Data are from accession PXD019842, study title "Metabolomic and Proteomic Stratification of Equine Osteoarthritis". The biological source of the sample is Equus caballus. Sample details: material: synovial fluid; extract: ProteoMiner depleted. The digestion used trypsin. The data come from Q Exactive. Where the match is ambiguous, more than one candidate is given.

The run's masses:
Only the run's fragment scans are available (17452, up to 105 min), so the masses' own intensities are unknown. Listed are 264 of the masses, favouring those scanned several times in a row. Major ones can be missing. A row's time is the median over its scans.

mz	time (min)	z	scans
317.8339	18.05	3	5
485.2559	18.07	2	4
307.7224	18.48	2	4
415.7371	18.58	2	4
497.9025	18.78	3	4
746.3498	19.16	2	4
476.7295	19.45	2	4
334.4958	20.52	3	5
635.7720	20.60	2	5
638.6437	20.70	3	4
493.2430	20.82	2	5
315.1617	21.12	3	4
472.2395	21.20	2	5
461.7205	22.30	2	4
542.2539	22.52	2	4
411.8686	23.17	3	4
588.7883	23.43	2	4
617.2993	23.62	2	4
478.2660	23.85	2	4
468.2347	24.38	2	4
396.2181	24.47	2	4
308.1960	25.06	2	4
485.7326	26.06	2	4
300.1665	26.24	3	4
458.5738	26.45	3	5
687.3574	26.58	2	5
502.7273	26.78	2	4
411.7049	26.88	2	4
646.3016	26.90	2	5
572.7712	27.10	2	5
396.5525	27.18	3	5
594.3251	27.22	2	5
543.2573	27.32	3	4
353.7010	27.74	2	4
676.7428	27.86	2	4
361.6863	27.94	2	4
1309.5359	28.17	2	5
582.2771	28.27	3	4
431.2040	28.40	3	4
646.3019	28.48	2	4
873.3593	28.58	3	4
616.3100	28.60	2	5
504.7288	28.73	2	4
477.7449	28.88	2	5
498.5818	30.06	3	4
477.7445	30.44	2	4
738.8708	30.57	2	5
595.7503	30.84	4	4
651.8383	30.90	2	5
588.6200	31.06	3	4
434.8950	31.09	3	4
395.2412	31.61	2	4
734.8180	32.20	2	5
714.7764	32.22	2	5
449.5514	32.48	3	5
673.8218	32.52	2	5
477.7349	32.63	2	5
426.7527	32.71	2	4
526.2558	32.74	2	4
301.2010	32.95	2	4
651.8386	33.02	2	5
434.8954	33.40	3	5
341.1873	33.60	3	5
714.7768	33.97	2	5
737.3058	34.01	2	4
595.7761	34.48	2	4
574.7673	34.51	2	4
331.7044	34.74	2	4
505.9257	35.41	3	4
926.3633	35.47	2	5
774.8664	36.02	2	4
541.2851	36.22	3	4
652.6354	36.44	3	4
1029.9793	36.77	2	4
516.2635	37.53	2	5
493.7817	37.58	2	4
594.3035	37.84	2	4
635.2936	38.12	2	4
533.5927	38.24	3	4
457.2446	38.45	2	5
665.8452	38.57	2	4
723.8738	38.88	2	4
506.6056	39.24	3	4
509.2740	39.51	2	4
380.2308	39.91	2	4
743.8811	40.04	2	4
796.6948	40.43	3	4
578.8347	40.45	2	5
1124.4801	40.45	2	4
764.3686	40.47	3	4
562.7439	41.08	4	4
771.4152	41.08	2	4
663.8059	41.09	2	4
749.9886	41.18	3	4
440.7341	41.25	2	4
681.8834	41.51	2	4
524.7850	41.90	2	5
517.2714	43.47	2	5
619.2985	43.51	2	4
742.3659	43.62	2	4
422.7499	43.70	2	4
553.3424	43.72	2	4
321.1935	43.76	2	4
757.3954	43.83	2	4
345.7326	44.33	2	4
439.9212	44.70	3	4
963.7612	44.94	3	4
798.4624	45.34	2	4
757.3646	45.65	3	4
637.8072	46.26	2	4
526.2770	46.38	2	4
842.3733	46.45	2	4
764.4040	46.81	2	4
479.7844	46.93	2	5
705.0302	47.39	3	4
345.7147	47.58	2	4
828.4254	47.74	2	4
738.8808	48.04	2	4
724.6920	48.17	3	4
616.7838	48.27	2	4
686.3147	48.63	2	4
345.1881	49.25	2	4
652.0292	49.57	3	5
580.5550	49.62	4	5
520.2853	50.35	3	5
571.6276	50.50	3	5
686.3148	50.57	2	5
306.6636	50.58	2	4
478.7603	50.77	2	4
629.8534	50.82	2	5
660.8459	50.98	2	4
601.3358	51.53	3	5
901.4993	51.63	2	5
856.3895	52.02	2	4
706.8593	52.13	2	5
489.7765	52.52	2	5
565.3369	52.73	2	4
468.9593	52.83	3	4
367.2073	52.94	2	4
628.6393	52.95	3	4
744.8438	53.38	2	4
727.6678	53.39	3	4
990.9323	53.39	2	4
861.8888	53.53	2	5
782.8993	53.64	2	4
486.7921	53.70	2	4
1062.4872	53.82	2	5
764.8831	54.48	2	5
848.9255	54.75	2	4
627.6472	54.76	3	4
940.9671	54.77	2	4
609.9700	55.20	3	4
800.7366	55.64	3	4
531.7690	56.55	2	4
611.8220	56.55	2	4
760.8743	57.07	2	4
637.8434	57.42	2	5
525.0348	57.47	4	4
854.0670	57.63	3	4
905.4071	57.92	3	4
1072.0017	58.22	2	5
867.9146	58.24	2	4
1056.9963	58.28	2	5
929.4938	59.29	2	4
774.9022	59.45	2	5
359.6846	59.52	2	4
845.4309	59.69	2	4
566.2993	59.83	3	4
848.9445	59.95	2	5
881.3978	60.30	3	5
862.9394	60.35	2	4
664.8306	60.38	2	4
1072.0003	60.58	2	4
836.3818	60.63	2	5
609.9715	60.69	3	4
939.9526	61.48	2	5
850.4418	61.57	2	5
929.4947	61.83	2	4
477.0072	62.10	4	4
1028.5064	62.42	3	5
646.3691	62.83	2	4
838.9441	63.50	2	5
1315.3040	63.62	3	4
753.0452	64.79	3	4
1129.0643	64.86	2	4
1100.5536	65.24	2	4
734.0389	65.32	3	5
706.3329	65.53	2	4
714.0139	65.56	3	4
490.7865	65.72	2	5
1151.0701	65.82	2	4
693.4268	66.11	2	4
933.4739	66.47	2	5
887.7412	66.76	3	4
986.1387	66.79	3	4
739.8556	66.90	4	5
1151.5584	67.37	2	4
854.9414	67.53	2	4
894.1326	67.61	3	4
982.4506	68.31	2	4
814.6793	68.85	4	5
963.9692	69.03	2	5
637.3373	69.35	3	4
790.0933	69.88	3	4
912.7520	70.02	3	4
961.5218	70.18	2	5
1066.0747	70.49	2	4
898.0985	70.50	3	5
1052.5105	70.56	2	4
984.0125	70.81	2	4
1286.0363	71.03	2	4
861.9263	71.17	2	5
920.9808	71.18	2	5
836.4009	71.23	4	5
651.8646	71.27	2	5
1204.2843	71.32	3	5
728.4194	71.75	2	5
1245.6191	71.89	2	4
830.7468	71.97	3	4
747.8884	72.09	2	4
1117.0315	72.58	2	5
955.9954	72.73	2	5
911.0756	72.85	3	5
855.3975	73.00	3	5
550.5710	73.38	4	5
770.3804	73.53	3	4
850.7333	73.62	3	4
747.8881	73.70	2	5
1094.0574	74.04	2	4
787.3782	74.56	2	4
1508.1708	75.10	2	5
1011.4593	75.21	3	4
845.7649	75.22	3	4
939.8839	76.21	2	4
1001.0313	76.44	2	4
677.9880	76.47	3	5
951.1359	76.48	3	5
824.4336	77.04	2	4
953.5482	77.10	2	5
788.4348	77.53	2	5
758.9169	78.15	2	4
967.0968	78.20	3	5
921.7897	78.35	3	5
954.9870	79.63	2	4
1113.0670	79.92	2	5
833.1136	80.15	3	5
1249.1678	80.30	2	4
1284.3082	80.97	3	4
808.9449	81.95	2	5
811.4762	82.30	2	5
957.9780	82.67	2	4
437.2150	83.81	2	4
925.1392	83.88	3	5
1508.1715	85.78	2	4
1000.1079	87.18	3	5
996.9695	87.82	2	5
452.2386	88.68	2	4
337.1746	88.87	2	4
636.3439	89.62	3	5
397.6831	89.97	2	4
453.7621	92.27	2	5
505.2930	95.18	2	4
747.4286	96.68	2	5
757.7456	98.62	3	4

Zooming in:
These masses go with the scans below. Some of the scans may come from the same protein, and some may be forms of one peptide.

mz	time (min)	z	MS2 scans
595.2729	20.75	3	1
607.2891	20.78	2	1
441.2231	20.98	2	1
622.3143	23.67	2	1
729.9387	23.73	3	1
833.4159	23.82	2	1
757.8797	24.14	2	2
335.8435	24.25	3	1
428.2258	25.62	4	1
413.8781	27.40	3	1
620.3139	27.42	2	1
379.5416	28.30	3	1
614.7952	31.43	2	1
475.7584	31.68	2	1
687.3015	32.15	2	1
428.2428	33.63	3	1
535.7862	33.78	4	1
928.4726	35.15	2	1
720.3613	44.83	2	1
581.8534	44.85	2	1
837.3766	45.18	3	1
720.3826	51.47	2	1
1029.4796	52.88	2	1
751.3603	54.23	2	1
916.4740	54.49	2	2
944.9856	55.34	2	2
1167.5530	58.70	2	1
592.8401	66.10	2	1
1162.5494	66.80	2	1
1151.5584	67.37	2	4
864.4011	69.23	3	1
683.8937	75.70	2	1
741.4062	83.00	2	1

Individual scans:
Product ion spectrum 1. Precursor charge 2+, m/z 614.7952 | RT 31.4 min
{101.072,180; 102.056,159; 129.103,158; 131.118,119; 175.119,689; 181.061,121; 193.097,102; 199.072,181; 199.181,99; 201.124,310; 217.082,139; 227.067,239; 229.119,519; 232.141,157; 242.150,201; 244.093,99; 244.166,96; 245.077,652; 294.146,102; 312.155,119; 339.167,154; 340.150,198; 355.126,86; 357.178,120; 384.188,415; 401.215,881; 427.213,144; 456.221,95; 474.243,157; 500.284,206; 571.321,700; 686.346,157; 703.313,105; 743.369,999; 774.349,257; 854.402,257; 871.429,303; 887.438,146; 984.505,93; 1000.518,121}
Labelled peaks:
175.119	y1+
401.215	y3+
500.284	y4+
571.321	y5+
686.346	y6+
743.369	y7+
871.429	y8+
984.505	y9+
245.077	b2+
384.188	y3-NH3+
854.402	y8-NH3+
427.213	y8-H2O++
227.067	b2-H2O+
340.150	b3-H2O+
102.056	a1+
217.082	a2+
201.124	internal-DL-CO
229.119	internal-DL
242.150	internal-LQ
244.093	internal-GDA
357.178	internal-DLQ
101.072	Q immonium
What it could be:
1) EDLQGDAVPER (confidence 0.99)
From: Serpin family A member 1 (SERPINA1, A0A5F5PRE7)

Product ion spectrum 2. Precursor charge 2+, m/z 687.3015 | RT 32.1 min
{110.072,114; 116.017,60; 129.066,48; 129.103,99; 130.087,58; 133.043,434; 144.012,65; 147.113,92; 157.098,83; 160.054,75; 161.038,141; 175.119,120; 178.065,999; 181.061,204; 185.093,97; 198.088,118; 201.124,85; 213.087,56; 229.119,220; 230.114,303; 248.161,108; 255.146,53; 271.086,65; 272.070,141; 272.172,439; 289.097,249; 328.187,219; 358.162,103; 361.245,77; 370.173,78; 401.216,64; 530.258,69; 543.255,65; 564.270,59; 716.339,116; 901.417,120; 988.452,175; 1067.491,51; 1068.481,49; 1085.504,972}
Labelled peaks:
175.119	y1+
272.172	y2+
401.216	y3+
530.258	y4+
716.339	y5+
901.417	y7+
988.452	y8+
1085.504	y9+
543.255	y9++
289.097	b2+
255.146	y2-NH3+
1067.491	y9-H2O+
1068.481	y9-NH3+
271.086	b2-H2O+
272.070	b2-NH3+
133.043	a1+
157.098	internal-PS-CO
185.093	internal-PS
370.173	internal-QPSG
What it could be:
1) C(cam)QPSGQWEEPR (confidence 0.99)
From: Aggrecan core protein (ACAN, F7C3C6)

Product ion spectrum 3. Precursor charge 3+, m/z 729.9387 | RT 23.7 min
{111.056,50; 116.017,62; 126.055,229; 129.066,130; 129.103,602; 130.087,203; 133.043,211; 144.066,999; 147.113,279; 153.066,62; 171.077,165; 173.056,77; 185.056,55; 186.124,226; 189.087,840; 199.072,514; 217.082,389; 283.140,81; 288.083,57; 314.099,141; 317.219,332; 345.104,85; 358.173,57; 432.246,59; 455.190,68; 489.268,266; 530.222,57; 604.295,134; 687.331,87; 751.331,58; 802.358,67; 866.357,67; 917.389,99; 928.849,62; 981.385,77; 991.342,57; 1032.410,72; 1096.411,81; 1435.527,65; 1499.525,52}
Labelled peaks:
147.113	y1+
317.219	y3+
432.246	y4+
489.268	y5+
604.295	y6+
751.331	y7+
866.357	y8+
981.385	y9+
1096.411	y10+
1499.525	y14+
928.849	y18++
217.082	b2+
129.103	y1-H2O+
130.087	y1-NH3+
687.331	y7-CH4SO+
802.358	y8-CH4SO+
917.389	y9-CH4SO+
1032.410	y10-CH4SO+
1435.527	y14-CH4SO+
199.072	b2-H2O+
314.099	b3-H2O+
189.087	a2+
173.056	internal-DG
186.124	internal-GK
288.083	internal-DGD
345.104	internal-DGDG
358.173	internal-GDGK
133.043	C(cam) immonium
What it could be:
1) DTDGDGKGDAC(cam)DDDM(ox)DGDGIK (confidence 0.99)
From: Thrombospondin-4 (THBS4, F7E0P3)

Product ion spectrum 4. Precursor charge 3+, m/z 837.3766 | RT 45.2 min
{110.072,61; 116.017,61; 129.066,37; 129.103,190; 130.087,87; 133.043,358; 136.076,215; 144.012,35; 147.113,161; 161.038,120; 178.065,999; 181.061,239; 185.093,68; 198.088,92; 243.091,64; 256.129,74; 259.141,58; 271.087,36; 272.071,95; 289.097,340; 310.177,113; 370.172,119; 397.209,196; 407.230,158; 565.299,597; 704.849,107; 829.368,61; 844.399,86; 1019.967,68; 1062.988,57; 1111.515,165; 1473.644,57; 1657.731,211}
Labelled peaks:
147.113	y1+
310.177	y2+
397.209	y3+
565.299	y5+
704.849	y12++
1062.988	y18++
1111.515	y19++
289.097	b2+
129.103	y1-H2O+
130.087	y1-NH3+
271.087	b2-H2O+
272.071	b2-NH3+
133.043	a1+
185.093	internal-PS
256.129	internal-PAS
370.172	internal-QPSG
136.076	Y immonium
What it could be:
1) C(cam)QPSGQWEEPRITC(cam)TDPASYK (confidence 0.90)
From: Aggrecan core protein (ACAN, F7C3C6)

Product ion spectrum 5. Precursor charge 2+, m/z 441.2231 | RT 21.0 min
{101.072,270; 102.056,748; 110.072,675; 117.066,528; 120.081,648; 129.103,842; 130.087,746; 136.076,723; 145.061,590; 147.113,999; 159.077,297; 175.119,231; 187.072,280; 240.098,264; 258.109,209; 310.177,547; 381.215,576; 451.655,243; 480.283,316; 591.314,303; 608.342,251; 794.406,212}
Labelled peaks:
147.113	y1+
310.177	y2+
381.215	y3+
480.283	y4+
608.342	y5+
794.406	y7+
145.061	b2+
129.103	y1-H2O+
130.087	y1-NH3+
591.314	y5-NH3+
117.066	a2+
159.077	internal-GE-CO
187.072	internal-GE
240.098	internal-EQ-H2O
258.109	internal-EQ
101.072	Q immonium
102.056	E immonium
136.076	Y immonium
What it could be:
1) SGEQVAYK (confidence 0.99)
From: Complement factor H (CFH, F7E3H8)

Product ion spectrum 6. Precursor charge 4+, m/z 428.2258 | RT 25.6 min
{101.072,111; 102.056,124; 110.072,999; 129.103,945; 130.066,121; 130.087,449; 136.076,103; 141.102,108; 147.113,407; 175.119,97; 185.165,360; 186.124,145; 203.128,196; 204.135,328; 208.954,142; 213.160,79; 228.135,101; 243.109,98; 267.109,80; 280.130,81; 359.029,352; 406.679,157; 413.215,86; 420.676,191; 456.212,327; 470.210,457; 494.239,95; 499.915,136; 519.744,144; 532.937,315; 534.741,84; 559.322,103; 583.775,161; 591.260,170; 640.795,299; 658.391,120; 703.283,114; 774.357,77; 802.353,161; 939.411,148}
Labelled peaks:
147.113	y1+
204.135	y2+
559.322	y5+
658.391	y6+
499.915	y12+++
532.937	y13+++
213.160	b2+
129.103	y1-H2O+
130.087	y1-NH3+
186.124	y2-H2O+
185.165	a2+
413.215	internal-QNLG
494.239	internal-EHVQ
101.072	Q immonium
102.056	E immonium
110.072	H immonium
What it could be:
1) IVQREC(cam)EHVQNLGK (confidence 0.90)
From: Afamin (AFM, F7B3I5)

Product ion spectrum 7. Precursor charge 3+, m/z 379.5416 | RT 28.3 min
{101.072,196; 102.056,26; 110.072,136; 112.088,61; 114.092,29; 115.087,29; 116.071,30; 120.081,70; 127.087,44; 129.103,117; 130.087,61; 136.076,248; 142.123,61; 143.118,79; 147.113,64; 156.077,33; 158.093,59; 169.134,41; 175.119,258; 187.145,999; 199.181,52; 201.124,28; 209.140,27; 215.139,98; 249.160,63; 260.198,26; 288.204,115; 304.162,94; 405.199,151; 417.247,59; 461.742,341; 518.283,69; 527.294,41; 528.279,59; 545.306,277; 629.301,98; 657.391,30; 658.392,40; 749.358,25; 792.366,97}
Labelled peaks:
175.119	y1+
405.199	y6++
461.742	y7++
518.283	y8++
215.139	b2+
158.093	y1-NH3+
629.301	y5-NH3+
792.366	y6-NH3+
187.145	a2+
112.088	R-NH3 immonium
136.076	Y immonium
What it could be:
1) TLIYGD(cam)NKR (confidence 0.60)
2) TLIYGDNK(cam)R (confidence 0.10)
3) anything else (confidence 0.30)
From: Immmunoglobulin lambda light chain variable region (IGL, A0A0A1E470), if the peptide is right

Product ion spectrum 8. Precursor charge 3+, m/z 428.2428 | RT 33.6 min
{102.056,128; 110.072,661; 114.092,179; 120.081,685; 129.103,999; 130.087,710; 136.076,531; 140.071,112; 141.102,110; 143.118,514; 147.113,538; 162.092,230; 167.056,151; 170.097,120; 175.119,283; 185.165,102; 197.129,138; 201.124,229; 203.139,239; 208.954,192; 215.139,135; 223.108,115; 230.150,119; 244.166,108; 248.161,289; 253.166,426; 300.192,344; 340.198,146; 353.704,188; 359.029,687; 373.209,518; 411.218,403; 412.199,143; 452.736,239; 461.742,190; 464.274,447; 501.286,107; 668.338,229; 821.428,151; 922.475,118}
Labelled peaks:
147.113	y1+
248.161	y2+
464.274	b3+
353.704	b5++
821.428	b6+
411.218	b6++
922.475	b7+
461.742	b7++
129.103	y1-H2O+
130.087	y1-NH3+
230.150	y2-H2O+
253.166	b2-NH3+
452.736	b7-H2O++
102.056	E immonium
110.072	H immonium
What it could be:
1) LRH(cam)LEDTLTK (confidence 0.70)
2) anything else (confidence 0.30)
From: a variant or close relative of Serpin family A member 1 (SERPINA1, A0A5F5PRE7), if the peptide is right

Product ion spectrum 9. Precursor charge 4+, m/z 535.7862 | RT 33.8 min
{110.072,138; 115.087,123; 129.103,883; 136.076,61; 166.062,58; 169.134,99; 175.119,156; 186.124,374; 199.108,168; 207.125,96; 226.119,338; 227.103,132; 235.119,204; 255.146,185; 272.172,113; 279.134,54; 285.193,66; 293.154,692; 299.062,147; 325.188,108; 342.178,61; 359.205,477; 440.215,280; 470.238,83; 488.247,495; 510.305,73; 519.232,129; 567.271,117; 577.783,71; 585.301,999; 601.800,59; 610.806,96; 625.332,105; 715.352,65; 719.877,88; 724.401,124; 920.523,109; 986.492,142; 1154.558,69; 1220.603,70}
Labelled peaks:
175.119	y1+
272.172	y2+
359.205	y3+
488.247	y4+
585.301	y5+
293.154	y5++
986.492	y10+
1220.603	y12+
610.806	y12++
285.193	b3+
510.305	b5+
724.401	b7+
920.523	b9+
255.146	y2-NH3+
342.178	y3-NH3+
470.238	y4-H2O+
601.800	y12-H2O++
719.877	b15-H2O++
129.103	a2+
186.124	internal-GK
199.108	internal-PE-CO
207.125	internal-PH-CO
226.119	internal-PQ
227.103	internal-PE
235.119	internal-PH
325.188	internal-PQV
440.215	internal-PQVD
110.072	H immonium
What it could be:
1) VGKPQVDPVPHGTGSVPESPR (confidence 0.99)
From: Fibrinogen alpha chain (FGA, A0A3Q2HTG2)

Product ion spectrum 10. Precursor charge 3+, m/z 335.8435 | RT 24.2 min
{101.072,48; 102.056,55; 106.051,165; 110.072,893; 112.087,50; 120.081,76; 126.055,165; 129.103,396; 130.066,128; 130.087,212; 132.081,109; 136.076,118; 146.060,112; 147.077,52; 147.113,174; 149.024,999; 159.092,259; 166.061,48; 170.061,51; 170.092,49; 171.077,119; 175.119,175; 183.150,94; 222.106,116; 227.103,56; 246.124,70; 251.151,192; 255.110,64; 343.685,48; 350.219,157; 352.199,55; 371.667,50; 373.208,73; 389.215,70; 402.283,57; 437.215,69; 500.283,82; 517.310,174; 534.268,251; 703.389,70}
Labelled peaks:
147.113	y1+
402.283	y3+
517.310	y4+
703.389	y5+
352.199	y5++
129.103	y1-H2O+
130.087	y1-NH3+
500.283	y4-NH3+
343.685	y5-NH3++
371.667	b6-H2O++
101.072	a1+
112.087	R-NH3 immonium
159.092	W immonium
What it could be:
1) QSSWDRVK (confidence 0.99)
From: Apolipoprotein A-I (APOA1, A0A9L0RR06)

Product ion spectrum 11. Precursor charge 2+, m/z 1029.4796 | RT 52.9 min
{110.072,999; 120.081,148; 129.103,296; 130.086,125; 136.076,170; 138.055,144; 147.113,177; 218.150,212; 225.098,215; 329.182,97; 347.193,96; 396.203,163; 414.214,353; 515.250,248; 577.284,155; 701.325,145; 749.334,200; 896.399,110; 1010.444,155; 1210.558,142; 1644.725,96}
Labelled peaks:
147.113	y1+
218.150	y2+
347.193	y3+
577.284	y5+
749.334	y7+
896.399	y8+
1010.444	y9+
1210.558	y11+
414.214	b3+
701.325	b6+
129.103	y1-H2O+
130.086	y1-NH3+
329.182	y3-H2O+
396.203	b3-H2O+
225.098	internal-HS
110.072	H immonium
120.081	F immonium
136.076	Y immonium
What it could be:
1) LYHSEAFSINFGDTEEAK (confidence 0.99)
From: Serpin family A member 1 (SERPINA1, A0A5F5PRE7)

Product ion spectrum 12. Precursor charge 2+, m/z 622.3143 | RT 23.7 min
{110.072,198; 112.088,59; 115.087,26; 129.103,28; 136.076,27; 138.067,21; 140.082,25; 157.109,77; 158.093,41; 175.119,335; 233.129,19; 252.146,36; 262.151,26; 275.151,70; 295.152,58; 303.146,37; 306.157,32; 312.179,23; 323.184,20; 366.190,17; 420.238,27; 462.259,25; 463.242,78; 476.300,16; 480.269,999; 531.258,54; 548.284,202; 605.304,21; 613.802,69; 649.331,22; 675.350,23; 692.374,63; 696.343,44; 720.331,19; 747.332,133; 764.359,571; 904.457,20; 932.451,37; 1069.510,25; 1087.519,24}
Labelled peaks:
175.119	y1+
312.179	y2+
480.269	y4+
696.343	y6+
1087.519	y9+
548.284	b4+
649.331	b5+
764.359	b6+
932.451	b8+
1069.510	b9+
157.109	y1-H2O+
158.093	y1-NH3+
295.152	y2-NH3+
366.190	y3-NH3+
462.259	y4-H2O+
463.242	y4-NH3+
303.146	b2-NH3+
531.258	b4-NH3+
747.332	b6-NH3+
904.457	a8+
613.802	p-NH3++
306.157	internal-PAH
110.072	H immonium
112.088	R-NH3 immonium
136.076	Y immonium
What it could be:
1) RYIDTDPAHR (confidence 0.99)
From: Gelsolin (GSN, Q28372)

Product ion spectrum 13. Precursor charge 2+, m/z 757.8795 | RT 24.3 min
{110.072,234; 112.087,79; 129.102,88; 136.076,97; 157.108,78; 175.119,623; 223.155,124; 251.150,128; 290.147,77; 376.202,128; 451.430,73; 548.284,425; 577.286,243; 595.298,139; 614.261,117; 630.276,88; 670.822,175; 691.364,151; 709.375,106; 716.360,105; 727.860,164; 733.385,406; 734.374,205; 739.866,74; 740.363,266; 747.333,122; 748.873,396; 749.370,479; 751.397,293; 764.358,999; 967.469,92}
Compared with scan 12, this peptide measures about 271.13 Da heavier. Recurring here: scan 12's b4+, b6+ and y1+. Moved by the same mass: scan 12's y4+ to 751.397 (y6+ here), y6+ to 967.469 (y8+ here).
Labelled peaks:
175.119	y1+
290.147	y2+
751.397	y6+
376.202	y6++
967.469	y8+
548.284	b4+
764.358	b6+
670.822	b11++
157.108	y1-H2O+
733.385	y6-H2O+
734.374	y6-NH3+
747.333	b6-NH3+
748.873	p-H2O++
749.370	p-NH3++
577.286	internal-PAHRD
110.072	H immonium
112.087	R-NH3 immonium
136.076	Y immonium
What it could be:
1) RYIDTDPAHRDR (confidence 0.90)
From: Gelsolin (GSN, Q28372)

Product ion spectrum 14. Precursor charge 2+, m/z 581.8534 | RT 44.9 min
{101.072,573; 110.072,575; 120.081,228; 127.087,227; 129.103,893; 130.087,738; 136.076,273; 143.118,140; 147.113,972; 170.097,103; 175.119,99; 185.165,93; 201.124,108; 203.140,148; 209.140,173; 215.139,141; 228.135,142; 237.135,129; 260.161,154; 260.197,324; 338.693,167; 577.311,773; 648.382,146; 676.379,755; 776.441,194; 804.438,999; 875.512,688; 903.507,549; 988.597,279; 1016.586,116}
Labelled peaks:
147.113	y1+
260.197	y2+
577.311	b4+
676.379	b5+
338.693	b5++
804.438	b6+
903.507	b7+
1016.586	b8+
129.103	y1-H2O+
130.087	y1-NH3+
648.382	a5+
776.441	a6+
875.512	a7+
988.597	a8+
201.124	internal-SL
228.135	internal-VQ
101.072	Q immonium
136.076	Y immonium
What it could be:
1) (cam)-RYSLVQVIK (confidence 0.50)
2) anything else (confidence 0.50)
From: Fetuin B (FETUB, F6RRV1), if the peptide is right

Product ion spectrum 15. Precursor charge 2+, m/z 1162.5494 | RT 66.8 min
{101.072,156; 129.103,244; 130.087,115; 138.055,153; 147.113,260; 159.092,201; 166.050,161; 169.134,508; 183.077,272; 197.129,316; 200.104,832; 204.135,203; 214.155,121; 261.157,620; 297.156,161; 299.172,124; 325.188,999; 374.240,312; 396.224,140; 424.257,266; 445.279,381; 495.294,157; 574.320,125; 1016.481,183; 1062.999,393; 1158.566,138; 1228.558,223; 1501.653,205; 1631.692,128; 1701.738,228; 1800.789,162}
Labelled peaks:
147.113	y1+
204.135	y2+
261.157	y3+
374.240	y4+
445.279	y5+
1016.481	y9+
1228.558	y11+
1501.653	y14+
1701.738	y16+
1062.999	y20++
200.104	b2+
297.156	b3+
396.224	b4+
129.103	y1-H2O+
130.087	y1-NH3+
183.077	b2-NH3+
169.134	internal-PV-CO
197.129	internal-PV
299.172	internal-QVA
325.188	internal-QPV
424.257	internal-PVQV
495.294	internal-PVQVA
101.072	Q immonium
159.092	W immonium
What it could be:
1) AQPVQVAEGSEPDSFWEALGGK + a sodium ion in place of a proton (+21.982 Da) (site open) (confidence 0.90)
From: Gelsolin (GSN, Q28372)

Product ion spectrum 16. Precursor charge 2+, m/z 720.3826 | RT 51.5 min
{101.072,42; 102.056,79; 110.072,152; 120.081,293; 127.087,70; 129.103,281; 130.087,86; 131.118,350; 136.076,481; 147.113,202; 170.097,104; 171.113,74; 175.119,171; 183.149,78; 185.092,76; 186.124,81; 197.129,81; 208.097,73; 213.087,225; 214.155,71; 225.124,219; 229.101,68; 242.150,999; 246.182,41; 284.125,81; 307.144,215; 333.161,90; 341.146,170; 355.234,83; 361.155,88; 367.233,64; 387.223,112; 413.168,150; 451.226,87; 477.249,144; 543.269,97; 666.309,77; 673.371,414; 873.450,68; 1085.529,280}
Labelled peaks:
147.113	y1+
307.144	y2+
477.249	y4+
673.371	y6+
873.450	y8+
1085.529	y10+
543.269	y10++
242.150	b2+
355.234	b3+
129.103	y1-H2O+
130.087	y1-NH3+
225.124	b2-NH3+
214.155	a2+
171.113	internal-GI
185.092	internal-PD-CO
197.129	internal-PV
213.087	internal-PD
284.125	internal-PDA
367.233	internal-PVGI
413.168	internal-PDAE
101.072	Q immonium
102.056	E immonium
What it could be:
1) LQLPDAEPVGIC(cam)K (confidence 0.99)
From: Fetuin B (FETUB, F6RRV1)

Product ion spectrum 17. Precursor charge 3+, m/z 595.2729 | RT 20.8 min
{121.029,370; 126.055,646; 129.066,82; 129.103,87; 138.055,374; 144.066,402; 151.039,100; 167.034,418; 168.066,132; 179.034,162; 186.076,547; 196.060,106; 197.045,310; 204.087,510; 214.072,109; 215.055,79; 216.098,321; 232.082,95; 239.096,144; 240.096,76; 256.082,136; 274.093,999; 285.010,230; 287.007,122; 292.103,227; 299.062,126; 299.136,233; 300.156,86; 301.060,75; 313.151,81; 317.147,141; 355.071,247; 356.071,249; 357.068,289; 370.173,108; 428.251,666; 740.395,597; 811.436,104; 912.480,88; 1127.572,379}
Labelled peaks:
428.251	y4+
740.395	y7+
811.436	y8+
912.480	y9+
216.098	b2+
317.147	b3+
129.103	y1-H2O+
299.136	b3-H2O+
370.173	b4-H2O+
138.055	ox HexNAc fragment
144.066	ox HexNAc fragment
168.066	ox HexNAc-2H2O
186.076	ox HexNAc-H2O
204.087	ox HexNAc
274.093	ox NeuAc-H2O
292.103	ox NeuAc
1127.572	Y0+
313.151	internal-PTN
What it could be:
1) TNTAPTNPPSK with O-linked sugar of composition HexNAc1Hex1NeuAc1 (+656.228 Da) (unlocalised) (confidence 0.90)
From: Fetuin B (FETUB, F6RRV1)

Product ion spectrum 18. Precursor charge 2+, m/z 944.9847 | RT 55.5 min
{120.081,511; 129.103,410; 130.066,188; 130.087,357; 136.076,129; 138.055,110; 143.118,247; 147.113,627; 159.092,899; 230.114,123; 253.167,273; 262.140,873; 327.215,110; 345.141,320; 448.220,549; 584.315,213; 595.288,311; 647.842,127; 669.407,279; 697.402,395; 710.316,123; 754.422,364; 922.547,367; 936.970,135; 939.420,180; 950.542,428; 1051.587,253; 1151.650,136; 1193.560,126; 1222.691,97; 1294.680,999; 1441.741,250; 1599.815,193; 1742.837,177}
Labelled peaks:
147.113	y1+
262.140	y2+
448.220	y3+
595.288	y4+
710.316	y5+
939.420	y7+
584.315	b4+
697.402	b5+
754.422	b6+
950.542	b8+
1051.587	b9+
1294.680	b11+
647.842	b11++
1441.741	b12+
129.103	y1-H2O+
130.087	y1-NH3+
253.167	b2-NH3+
669.407	a5+
922.547	a8+
230.114	internal-TQ
345.141	internal-TQD
120.081	F immonium
159.092	W immonium
What it could be:
1) LRE(cam)QLGPVTQDFWDK (confidence 0.30)
2) (cam)-LREQLGPVTQDFWDK (confidence 0.25)
3) anything else (confidence 0.45)
From: Apolipoprotein A-I (APOA1, A0A9L0RR06), if the peptide is right

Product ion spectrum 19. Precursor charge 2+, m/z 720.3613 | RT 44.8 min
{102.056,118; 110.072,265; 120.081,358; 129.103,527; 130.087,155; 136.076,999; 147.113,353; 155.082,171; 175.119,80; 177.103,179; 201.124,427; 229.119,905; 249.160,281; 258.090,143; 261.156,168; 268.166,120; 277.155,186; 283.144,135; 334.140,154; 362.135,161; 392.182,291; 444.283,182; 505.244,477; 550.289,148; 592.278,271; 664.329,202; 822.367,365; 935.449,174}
Labelled peaks:
147.113	y1+
505.244	y4+
592.278	y5+
822.367	y7+
935.449	y8+
229.119	b2+
392.182	b3+
129.103	y1-H2O+
130.087	y1-NH3+
201.124	a2+
249.160	internal-YL-CO
258.090	internal-PC(cam)
277.155	internal-YL
102.056	E immonium
136.076	Y immonium
What it could be:
1) VEYLITESPC(cam)TK (confidence 0.99)
From: Fetuin B (FETUB, F6RRV1)

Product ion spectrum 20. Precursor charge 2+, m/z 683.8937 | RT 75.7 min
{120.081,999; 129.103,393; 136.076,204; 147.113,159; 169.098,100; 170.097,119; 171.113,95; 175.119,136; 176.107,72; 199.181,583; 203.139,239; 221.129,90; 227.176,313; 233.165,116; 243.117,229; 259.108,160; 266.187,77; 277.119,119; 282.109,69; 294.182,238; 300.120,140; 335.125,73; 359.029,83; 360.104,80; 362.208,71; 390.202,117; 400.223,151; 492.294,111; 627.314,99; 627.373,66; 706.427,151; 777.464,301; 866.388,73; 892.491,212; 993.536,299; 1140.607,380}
Labelled peaks:
175.119	y1+
492.294	y4+
706.427	y6+
777.464	y7+
892.491	y8+
993.536	y9+
1140.607	y10+
227.176	b2+
199.181	a2+
171.113	internal-LG
362.208	internal-LFT
120.081	F immonium
What it could be:
1) LLFTDATLGFLR (confidence 0.99)
From: Transferrin (TF, F6PKE1)

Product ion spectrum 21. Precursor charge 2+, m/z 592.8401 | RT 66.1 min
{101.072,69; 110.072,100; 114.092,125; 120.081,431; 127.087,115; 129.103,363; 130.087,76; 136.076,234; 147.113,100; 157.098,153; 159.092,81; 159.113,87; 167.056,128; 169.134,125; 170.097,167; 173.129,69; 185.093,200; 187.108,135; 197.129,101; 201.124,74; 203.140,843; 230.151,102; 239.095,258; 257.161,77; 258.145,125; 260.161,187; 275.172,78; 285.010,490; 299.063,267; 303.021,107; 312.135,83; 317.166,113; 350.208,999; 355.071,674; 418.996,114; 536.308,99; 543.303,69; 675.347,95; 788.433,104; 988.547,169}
Labelled peaks:
147.113	y1+
275.172	y2+
675.347	y5+
788.433	y6+
988.547	y8+
543.303	y9++
197.129	b2+
129.103	y1-H2O+
130.087	y1-NH3+
257.161	y2-H2O+
258.145	y2-NH3+
169.134	a2+
101.072	Q immonium
159.092	W immonium
What it could be:
1) VPSILDWVQK (confidence 0.90)
From: Haptoglobin (LOC100067869, F6XWM5)

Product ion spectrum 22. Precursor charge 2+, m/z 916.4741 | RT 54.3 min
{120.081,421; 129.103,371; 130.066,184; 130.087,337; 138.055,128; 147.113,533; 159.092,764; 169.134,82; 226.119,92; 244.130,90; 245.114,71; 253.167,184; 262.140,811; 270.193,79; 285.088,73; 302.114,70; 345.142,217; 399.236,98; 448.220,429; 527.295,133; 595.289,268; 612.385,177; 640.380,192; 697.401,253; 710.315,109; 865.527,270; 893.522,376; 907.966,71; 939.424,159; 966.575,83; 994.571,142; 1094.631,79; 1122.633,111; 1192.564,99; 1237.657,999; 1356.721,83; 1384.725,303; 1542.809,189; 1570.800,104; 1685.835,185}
Labelled peaks:
147.113	y1+
262.140	y2+
448.220	y3+
595.289	y4+
710.315	y5+
939.424	y7+
1192.564	y10+
270.193	b2+
399.236	b3+
527.295	b4+
640.380	b5+
697.401	b6+
893.522	b8+
994.571	b9+
1122.633	b10+
1237.657	b11+
1384.725	b12+
1570.800	b13+
1685.835	b14+
129.103	y1-H2O+
130.087	y1-NH3+
244.130	y2-H2O+
245.114	y2-NH3+
253.167	b2-NH3+
612.385	a5+
865.527	a8+
966.575	a9+
1094.631	a10+
1356.721	a12+
1542.809	a13+
907.966	p-NH3++
302.114	internal-WD
345.142	internal-TQD
120.081	F immonium
159.092	W immonium
What it could be:
1) LREQLGPVTQDFWDK (confidence 0.99)
From: Apolipoprotein A-I (APOA1, A0A9L0RR06)

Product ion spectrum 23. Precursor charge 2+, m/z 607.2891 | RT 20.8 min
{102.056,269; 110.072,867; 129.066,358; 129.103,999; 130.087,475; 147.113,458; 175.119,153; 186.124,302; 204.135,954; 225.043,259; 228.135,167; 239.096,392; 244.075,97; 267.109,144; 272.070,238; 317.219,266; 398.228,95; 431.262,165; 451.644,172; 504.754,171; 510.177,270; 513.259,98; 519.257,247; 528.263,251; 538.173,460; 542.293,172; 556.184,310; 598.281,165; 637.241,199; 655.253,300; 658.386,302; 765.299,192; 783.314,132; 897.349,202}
Against scan 6, the neutral mass is about 496.31 Da lighter. Shared peaks include scan 6's y1+, y2+ and y6+.
Labelled peaks:
147.113	y1+
204.135	y2+
317.219	y3+
431.262	y4+
658.386	y6+
398.228	y7++
556.184	b4+
655.253	b5+
783.314	b6+
897.349	b7+
129.103	y1-H2O+
130.087	y1-NH3+
186.124	y2-H2O+
542.293	y5-NH3+
272.070	b2-H2O+
538.173	b4-H2O+
637.241	b5-H2O+
765.299	b6-H2O+
102.056	a1+
598.281	p-H2O++
228.135	internal-VQ
267.109	internal-EH
110.072	H immonium
What it could be:
1) EC(cam)EHVQNLGK (confidence 0.99)
From: Afamin (AFM, F7B3I5)

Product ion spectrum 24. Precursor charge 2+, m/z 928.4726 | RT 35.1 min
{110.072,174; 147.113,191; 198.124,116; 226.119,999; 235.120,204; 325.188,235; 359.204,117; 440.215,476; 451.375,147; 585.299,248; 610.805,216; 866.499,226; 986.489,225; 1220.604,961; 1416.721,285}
Relative to scan 9, this peptide measures about 284.19 Da lighter. Recurring here: scan 9's y3+, y5+, y10+, y12+ and y12++. Shifted by that mass: that scan's b5+ to 226.119 (b2+ here), b7+ to 440.215 (b4+ here).
Labelled peaks:
359.204	y3+
585.299	y5+
986.489	y10+
1220.604	y12+
610.805	y12++
1416.721	y14+
226.119	b2+
325.188	b3+
440.215	b4+
198.124	a2+
235.120	internal-PH
110.072	H immonium
What it could be:
1) PQVDPVPHGTGSVPESPR (confidence 0.90)
From: Fibrinogen alpha chain (FGA, A0A3Q2HTG2)

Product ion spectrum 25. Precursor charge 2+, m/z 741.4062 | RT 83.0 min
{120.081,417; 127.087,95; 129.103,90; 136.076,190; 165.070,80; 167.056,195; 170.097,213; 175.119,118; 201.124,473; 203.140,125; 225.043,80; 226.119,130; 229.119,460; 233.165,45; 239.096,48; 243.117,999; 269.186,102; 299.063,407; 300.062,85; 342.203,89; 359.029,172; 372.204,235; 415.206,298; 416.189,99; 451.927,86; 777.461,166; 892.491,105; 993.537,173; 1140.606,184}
Against scan 20, this peptide measures about 115.03 Da heavier. Shared peaks include scan 20's y1+, y7+, y8+, y9+ and y10+. Moved by the same mass: scan 20's b2+ to 342.203 (b3+ here).
Labelled peaks:
175.119	y1+
777.461	y7+
892.491	y8+
993.537	y9+
1140.606	y10+
229.119	b2+
342.203	b3+
201.124	a2+
120.081	F immonium
What it could be:
1) DLLFTDATLGFLR (confidence 0.99)
From: Transferrin (TF, F6PKE1)

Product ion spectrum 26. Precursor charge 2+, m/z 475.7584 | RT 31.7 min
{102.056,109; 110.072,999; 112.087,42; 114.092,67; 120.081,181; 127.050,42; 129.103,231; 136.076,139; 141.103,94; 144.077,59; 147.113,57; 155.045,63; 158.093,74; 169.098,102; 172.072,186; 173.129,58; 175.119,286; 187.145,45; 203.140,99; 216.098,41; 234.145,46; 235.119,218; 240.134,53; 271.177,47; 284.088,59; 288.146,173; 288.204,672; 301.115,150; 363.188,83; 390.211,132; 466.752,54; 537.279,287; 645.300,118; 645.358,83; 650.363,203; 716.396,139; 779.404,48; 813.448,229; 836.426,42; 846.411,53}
Labelled peaks:
175.119	y1+
288.204	y2+
645.358	y5+
716.396	y6+
813.448	y7+
235.119	b2+
158.093	y1-NH3+
271.177	y2-NH3+
288.146	b3-H2O+
645.300	b6-H2O+
466.752	p-H2O++
141.103	internal-PA-CO
169.098	internal-PA
102.056	E immonium
110.072	H immonium
112.087	R-NH3 immonium
What it could be:
1) HPALEDLR (confidence 0.99)
From: Apolipoprotein A-I (APOA1, A0A9L0RR06)

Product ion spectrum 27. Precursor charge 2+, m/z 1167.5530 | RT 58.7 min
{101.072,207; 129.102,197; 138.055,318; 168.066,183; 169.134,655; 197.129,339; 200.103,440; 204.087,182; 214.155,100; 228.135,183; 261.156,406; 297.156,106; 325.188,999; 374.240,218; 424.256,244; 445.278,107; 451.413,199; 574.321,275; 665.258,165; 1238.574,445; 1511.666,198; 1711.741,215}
Labelled peaks:
261.156	y3+
374.240	y4+
445.278	y5+
574.321	y6+
1238.574	y11+
1511.666	y14+
1711.741	y16+
200.103	b2+
297.156	b3+
129.102	y1-H2O+
228.135	internal-LGG
325.188	internal-QPV
424.256	internal-PVQV
665.258	internal-PDSFW(diox)
101.072	Q immonium
What it could be:
1) AQPVQVAEGSEPDSFW(diox)EALGGK (confidence 0.35)
2) anything else (confidence 0.65)
From: Gelsolin (GSN, Q28372), if the peptide is right

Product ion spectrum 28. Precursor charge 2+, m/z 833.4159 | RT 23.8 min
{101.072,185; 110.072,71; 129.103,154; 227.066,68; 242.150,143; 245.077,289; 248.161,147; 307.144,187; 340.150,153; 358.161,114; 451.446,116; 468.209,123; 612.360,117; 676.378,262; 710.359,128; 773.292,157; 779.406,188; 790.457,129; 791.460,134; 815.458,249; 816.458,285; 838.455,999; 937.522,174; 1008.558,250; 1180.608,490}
Compared with scan 1, this peptide measures about 437.24 Da heavier. Recurring here: scan 1's b2+. Shifted by that mass: scan 1's y1+ to 612.360 (y5+ here), y3+ to 838.455 (y7+ here), y4+ to 937.522 (y8+ here), y5+ to 1008.558 (y9+ here), y7+ to 1180.608 (y11+ here).
Labelled peaks:
248.161	y2+
612.360	y5+
838.455	y7+
937.522	y8+
1008.558	y9+
1180.608	y11+
245.077	b2+
358.161	b3+
129.103	y1-H2O+
227.066	b2-H2O+
340.150	b3-H2O+
468.209	b4-H2O+
242.150	internal-LQ
101.072	Q immonium
110.072	H immonium
What it could be:
1) EDLQGDAVPERHATK (confidence 0.99)
From: Serpin family A member 1 (SERPINA1, A0A5F5PRE7)

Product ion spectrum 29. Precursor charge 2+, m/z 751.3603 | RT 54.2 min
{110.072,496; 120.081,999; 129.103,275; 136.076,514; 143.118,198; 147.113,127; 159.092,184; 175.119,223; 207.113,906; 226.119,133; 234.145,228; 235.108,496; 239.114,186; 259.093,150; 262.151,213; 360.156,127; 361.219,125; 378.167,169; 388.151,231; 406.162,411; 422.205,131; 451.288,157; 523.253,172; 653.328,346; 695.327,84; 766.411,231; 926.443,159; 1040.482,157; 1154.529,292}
Labelled peaks:
175.119	y1+
262.151	y2+
361.219	y3+
653.328	y5+
766.411	y6+
926.443	y7+
1040.482	y8+
1154.529	y9+
235.108	b2+
207.113	a2+
120.081	F immonium
136.076	Y immonium
What it could be:
1) SFLNNC(cam)IYEVSR (confidence 0.99)
From: Afamin (AFM, F7B3I5)

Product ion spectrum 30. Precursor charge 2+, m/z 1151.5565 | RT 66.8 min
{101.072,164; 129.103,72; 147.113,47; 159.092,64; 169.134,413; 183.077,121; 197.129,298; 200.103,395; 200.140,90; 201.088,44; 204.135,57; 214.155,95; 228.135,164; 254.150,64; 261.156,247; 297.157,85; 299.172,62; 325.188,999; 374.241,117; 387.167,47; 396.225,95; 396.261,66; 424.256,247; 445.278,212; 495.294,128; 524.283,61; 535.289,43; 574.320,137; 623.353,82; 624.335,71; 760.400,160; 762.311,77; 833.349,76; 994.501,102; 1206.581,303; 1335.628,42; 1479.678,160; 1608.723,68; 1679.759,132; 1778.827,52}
Compared with scan 15, the neutral mass is about 21.99 Da lighter. The peaks in common include that scan's b2+, b3+, b4+, y1+, y2+, y3+, y4+ and y5+. Moved by the same mass: that scan's y9+ to 994.501, y11+ to 1206.581, y14+ to 1479.678, y16+ to 1679.759.
Labelled peaks:
147.113	y1+
204.135	y2+
261.156	y3+
374.241	y4+
445.278	y5+
574.320	y6+
760.400	y7+
994.501	y9+
1206.581	y11+
1335.628	y12+
1479.678	y14+
1608.723	y15+
1679.759	y16+
1778.827	y17+
200.103	b2+
297.157	b3+
396.225	b4+
524.283	b5+
623.353	b6+
129.103	y1-H2O+
183.077	b2-NH3+
169.134	internal-PV-CO
197.129	internal-PV
200.140	internal-VQ-CO
201.088	internal-AE
228.135	internal-VQ
299.172	internal-QVA
325.188	internal-QPV
387.167	internal-WEA
424.256	internal-PVQV
495.294	internal-PVQVA
624.335	internal-PVQVAE
762.311	internal-PDSFWE
101.072	Q immonium
159.092	W immonium
What it could be:
1) AQPVQVAEGSEPDSFWEALGGK (confidence 0.99)
From: Gelsolin (GSN, Q28372)

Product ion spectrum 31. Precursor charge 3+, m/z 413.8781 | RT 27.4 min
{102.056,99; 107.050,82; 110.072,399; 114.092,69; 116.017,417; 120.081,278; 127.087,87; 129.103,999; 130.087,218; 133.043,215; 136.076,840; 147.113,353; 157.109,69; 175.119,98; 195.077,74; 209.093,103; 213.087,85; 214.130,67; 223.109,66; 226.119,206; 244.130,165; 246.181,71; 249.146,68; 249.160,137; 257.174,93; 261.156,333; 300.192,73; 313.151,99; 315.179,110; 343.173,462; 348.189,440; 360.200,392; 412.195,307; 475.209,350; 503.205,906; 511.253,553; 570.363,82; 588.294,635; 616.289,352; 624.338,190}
Labelled peaks:
147.113	y1+
261.156	y2+
348.189	y3+
511.253	y4+
624.338	y5+
214.130	b2+
343.173	b3+
503.205	b4+
616.289	b5+
129.103	y1-H2O+
130.087	y1-NH3+
244.130	y2-NH3+
315.179	a3+
475.209	a4+
588.294	a5+
102.056	E immonium
133.043	C(cam) immonium
136.076	Y immonium
What it could be:
1) RGEC(cam)IIYSNK (confidence 0.99)
From: Afamin (AFM, F7B3I5)

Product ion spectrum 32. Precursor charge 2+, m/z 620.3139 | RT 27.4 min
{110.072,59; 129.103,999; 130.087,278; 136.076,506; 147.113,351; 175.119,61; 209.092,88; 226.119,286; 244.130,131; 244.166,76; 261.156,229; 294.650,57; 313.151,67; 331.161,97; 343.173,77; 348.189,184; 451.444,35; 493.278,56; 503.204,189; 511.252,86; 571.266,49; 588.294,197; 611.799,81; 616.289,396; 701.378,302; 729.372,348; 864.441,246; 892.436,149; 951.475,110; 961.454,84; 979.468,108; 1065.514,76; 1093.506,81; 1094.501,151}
The same neutral mass as scan 31, in a different charge state and at about the same time. Recurring here: scan 31's b3+, b4+, b5+, y1+, y2+, y3+ and y4+.
Labelled peaks:
147.113	y1+
261.156	y2+
348.189	y3+
511.252	y4+
343.173	b3+
503.204	b4+
616.289	b5+
729.372	b6+
892.436	b7+
979.468	b8+
1093.506	b9+
129.103	y1-H2O+
130.087	y1-NH3+
244.130	y2-NH3+
331.161	y3-NH3+
1065.514	y9-H2O+
961.454	b8-H2O+
588.294	a5+
701.378	a6+
864.441	a7+
951.475	a8+
611.799	p-NH3++
136.076	Y immonium
What it could be:
1) RGEC(cam)IIYSNK (confidence 0.99)
From: Afamin (AFM, F7B3I5)

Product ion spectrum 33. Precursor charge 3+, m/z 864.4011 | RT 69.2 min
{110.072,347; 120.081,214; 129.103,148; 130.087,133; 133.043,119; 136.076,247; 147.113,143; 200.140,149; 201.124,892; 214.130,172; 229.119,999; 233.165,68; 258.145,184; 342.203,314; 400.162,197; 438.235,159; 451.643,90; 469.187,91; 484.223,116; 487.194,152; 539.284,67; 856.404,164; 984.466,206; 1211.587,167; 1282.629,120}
Labelled peaks:
147.113	y1+
438.235	y3+
539.284	y4+
856.404	y7+
984.466	y8+
1211.587	y10+
1282.629	y11+
229.119	b2+
342.203	b3+
129.103	y1-H2O+
130.087	y1-NH3+
258.145	y2-NH3+
484.223	y8-NH3++
201.124	a2+
120.081	F immonium
133.043	C(cam) immonium
136.076	Y immonium
What it could be:
1) DLLFSDDTEC(cam)LANLQDTTTYQK (confidence 0.90)
From: Transferrin (TF, F6PKE1)

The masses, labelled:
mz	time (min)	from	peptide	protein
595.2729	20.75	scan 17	TNTAPTNPPSK with O-linked sugar of composition HexNAc1Hex1NeuAc1 (+656.228 Da); the site is not settled	FETUB
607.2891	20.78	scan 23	EC(cam)EHVQNLGK	AFM
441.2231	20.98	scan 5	SGEQVAYK	CFH
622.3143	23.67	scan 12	RYIDTDPAHR	GSN
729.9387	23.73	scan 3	DTDGDGKGDAC(cam)DDDM(ox)DGDGIK	THBS4
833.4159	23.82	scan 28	EDLQGDAVPERHATK	SERPINA1
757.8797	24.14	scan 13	RYIDTDPAHRDR	GSN
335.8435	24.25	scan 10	QSSWDRVK	APOA1
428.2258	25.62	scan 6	IVQREC(cam)EHVQNLGK	AFM
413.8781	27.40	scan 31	RGEC(cam)IIYSNK	AFM
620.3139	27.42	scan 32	RGEC(cam)IIYSNK	AFM
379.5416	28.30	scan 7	TLIYGD(cam)NKR (uncertain)	IGL, if the peptide is right
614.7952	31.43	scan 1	EDLQGDAVPER	SERPINA1
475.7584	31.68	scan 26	HPALEDLR	APOA1
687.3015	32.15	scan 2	C(cam)QPSGQWEEPR	ACAN
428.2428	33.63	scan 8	LRH(cam)LEDTLTK (uncertain)	a variant or close relative of SERPINA1, if the peptide is right
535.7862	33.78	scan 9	VGKPQVDPVPHGTGSVPESPR	FGA
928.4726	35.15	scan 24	PQVDPVPHGTGSVPESPR	FGA
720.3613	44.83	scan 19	VEYLITESPC(cam)TK	FETUB
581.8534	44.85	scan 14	(cam)-RYSLVQVIK (uncertain)	FETUB, if the peptide is right
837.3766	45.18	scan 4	C(cam)QPSGQWEEPRITC(cam)TDPASYK	ACAN
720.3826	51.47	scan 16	LQLPDAEPVGIC(cam)K	FETUB
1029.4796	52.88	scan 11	LYHSEAFSINFGDTEEAK	SERPINA1
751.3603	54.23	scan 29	SFLNNC(cam)IYEVSR	AFM
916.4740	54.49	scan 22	LREQLGPVTQDFWDK	APOA1
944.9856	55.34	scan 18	LRE(cam)QLGPVTQDFWDK (only a guess)	APOA1, if the peptide is right
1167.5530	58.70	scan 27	AQPVQVAEGSEPDSFW(diox)EALGGK (only a guess)	GSN, if the peptide is right
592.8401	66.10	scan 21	VPSILDWVQK	Haptoglobin (F6XWM5)
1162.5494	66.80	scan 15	AQPVQVAEGSEPDSFWEALGGK plus a sodium ion in place of a proton (+21.982 Da), site not determined	GSN
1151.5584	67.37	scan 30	AQPVQVAEGSEPDSFWEALGGK	GSN
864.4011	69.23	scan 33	DLLFSDDTEC(cam)LANLQDTTTYQK	Transferrin (F6PKE1)
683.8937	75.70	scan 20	LLFTDATLGFLR	Transferrin (F6PKE1)
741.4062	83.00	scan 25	DLLFTDATLGFLR	Transferrin (F6PKE1)

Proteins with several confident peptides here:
- Scans 1, 11 and 28: 3 peptides of Serpin family A member 1 (SERPINA1, A0A5F5PRE7). These scans cover residues 25-39 and 164-181 of its 462 residues. Scan 8 may belong here too.
- Scans 2 and 4: 2 peptides of Aggrecan core protein (ACAN, F7C3C6). These scans cover residues 2625-2645 of its 2665 residues.
- Scans 6, 23, 29, 31 and 32: 4 peptides of Afamin (AFM, F7B3I5). These scans cover residues 157-168, 310-319 and 411-424 of its 604 residues.
- Scans 9 and 24: 2 peptides of Fibrinogen alpha chain (FGA, A0A3Q2HTG2). These scans cover residues 264-284 of its 733 residues.
- Scans 10, 22 and 26: 3 peptides of Apolipoprotein A-I (APOA1, A0A9L0RR06). These scans cover residues 28-35, 83-97 and 216-223 of its 251 residues. Scan 18 may belong here too.
- Scans 12, 13, 15 and 30: 3 peptides of Gelsolin (GSN, Q28372). These scans cover residues 576-597 and 678-689 of its 731 residues. Scan 27 may belong here too.
- Scans 16, 17 and 19: 3 peptides of Fetuin B (FETUB, F6RRV1). These scans cover residues 209-220, 232-244 and 273-283 of its 371 residues. Scan 14 may belong here too.
- Scans 20, 25 and 33: 3 peptides of Transferrin (TF, F6PKE1). These scans cover residues 267-279 and 605-626 of its 656 residues.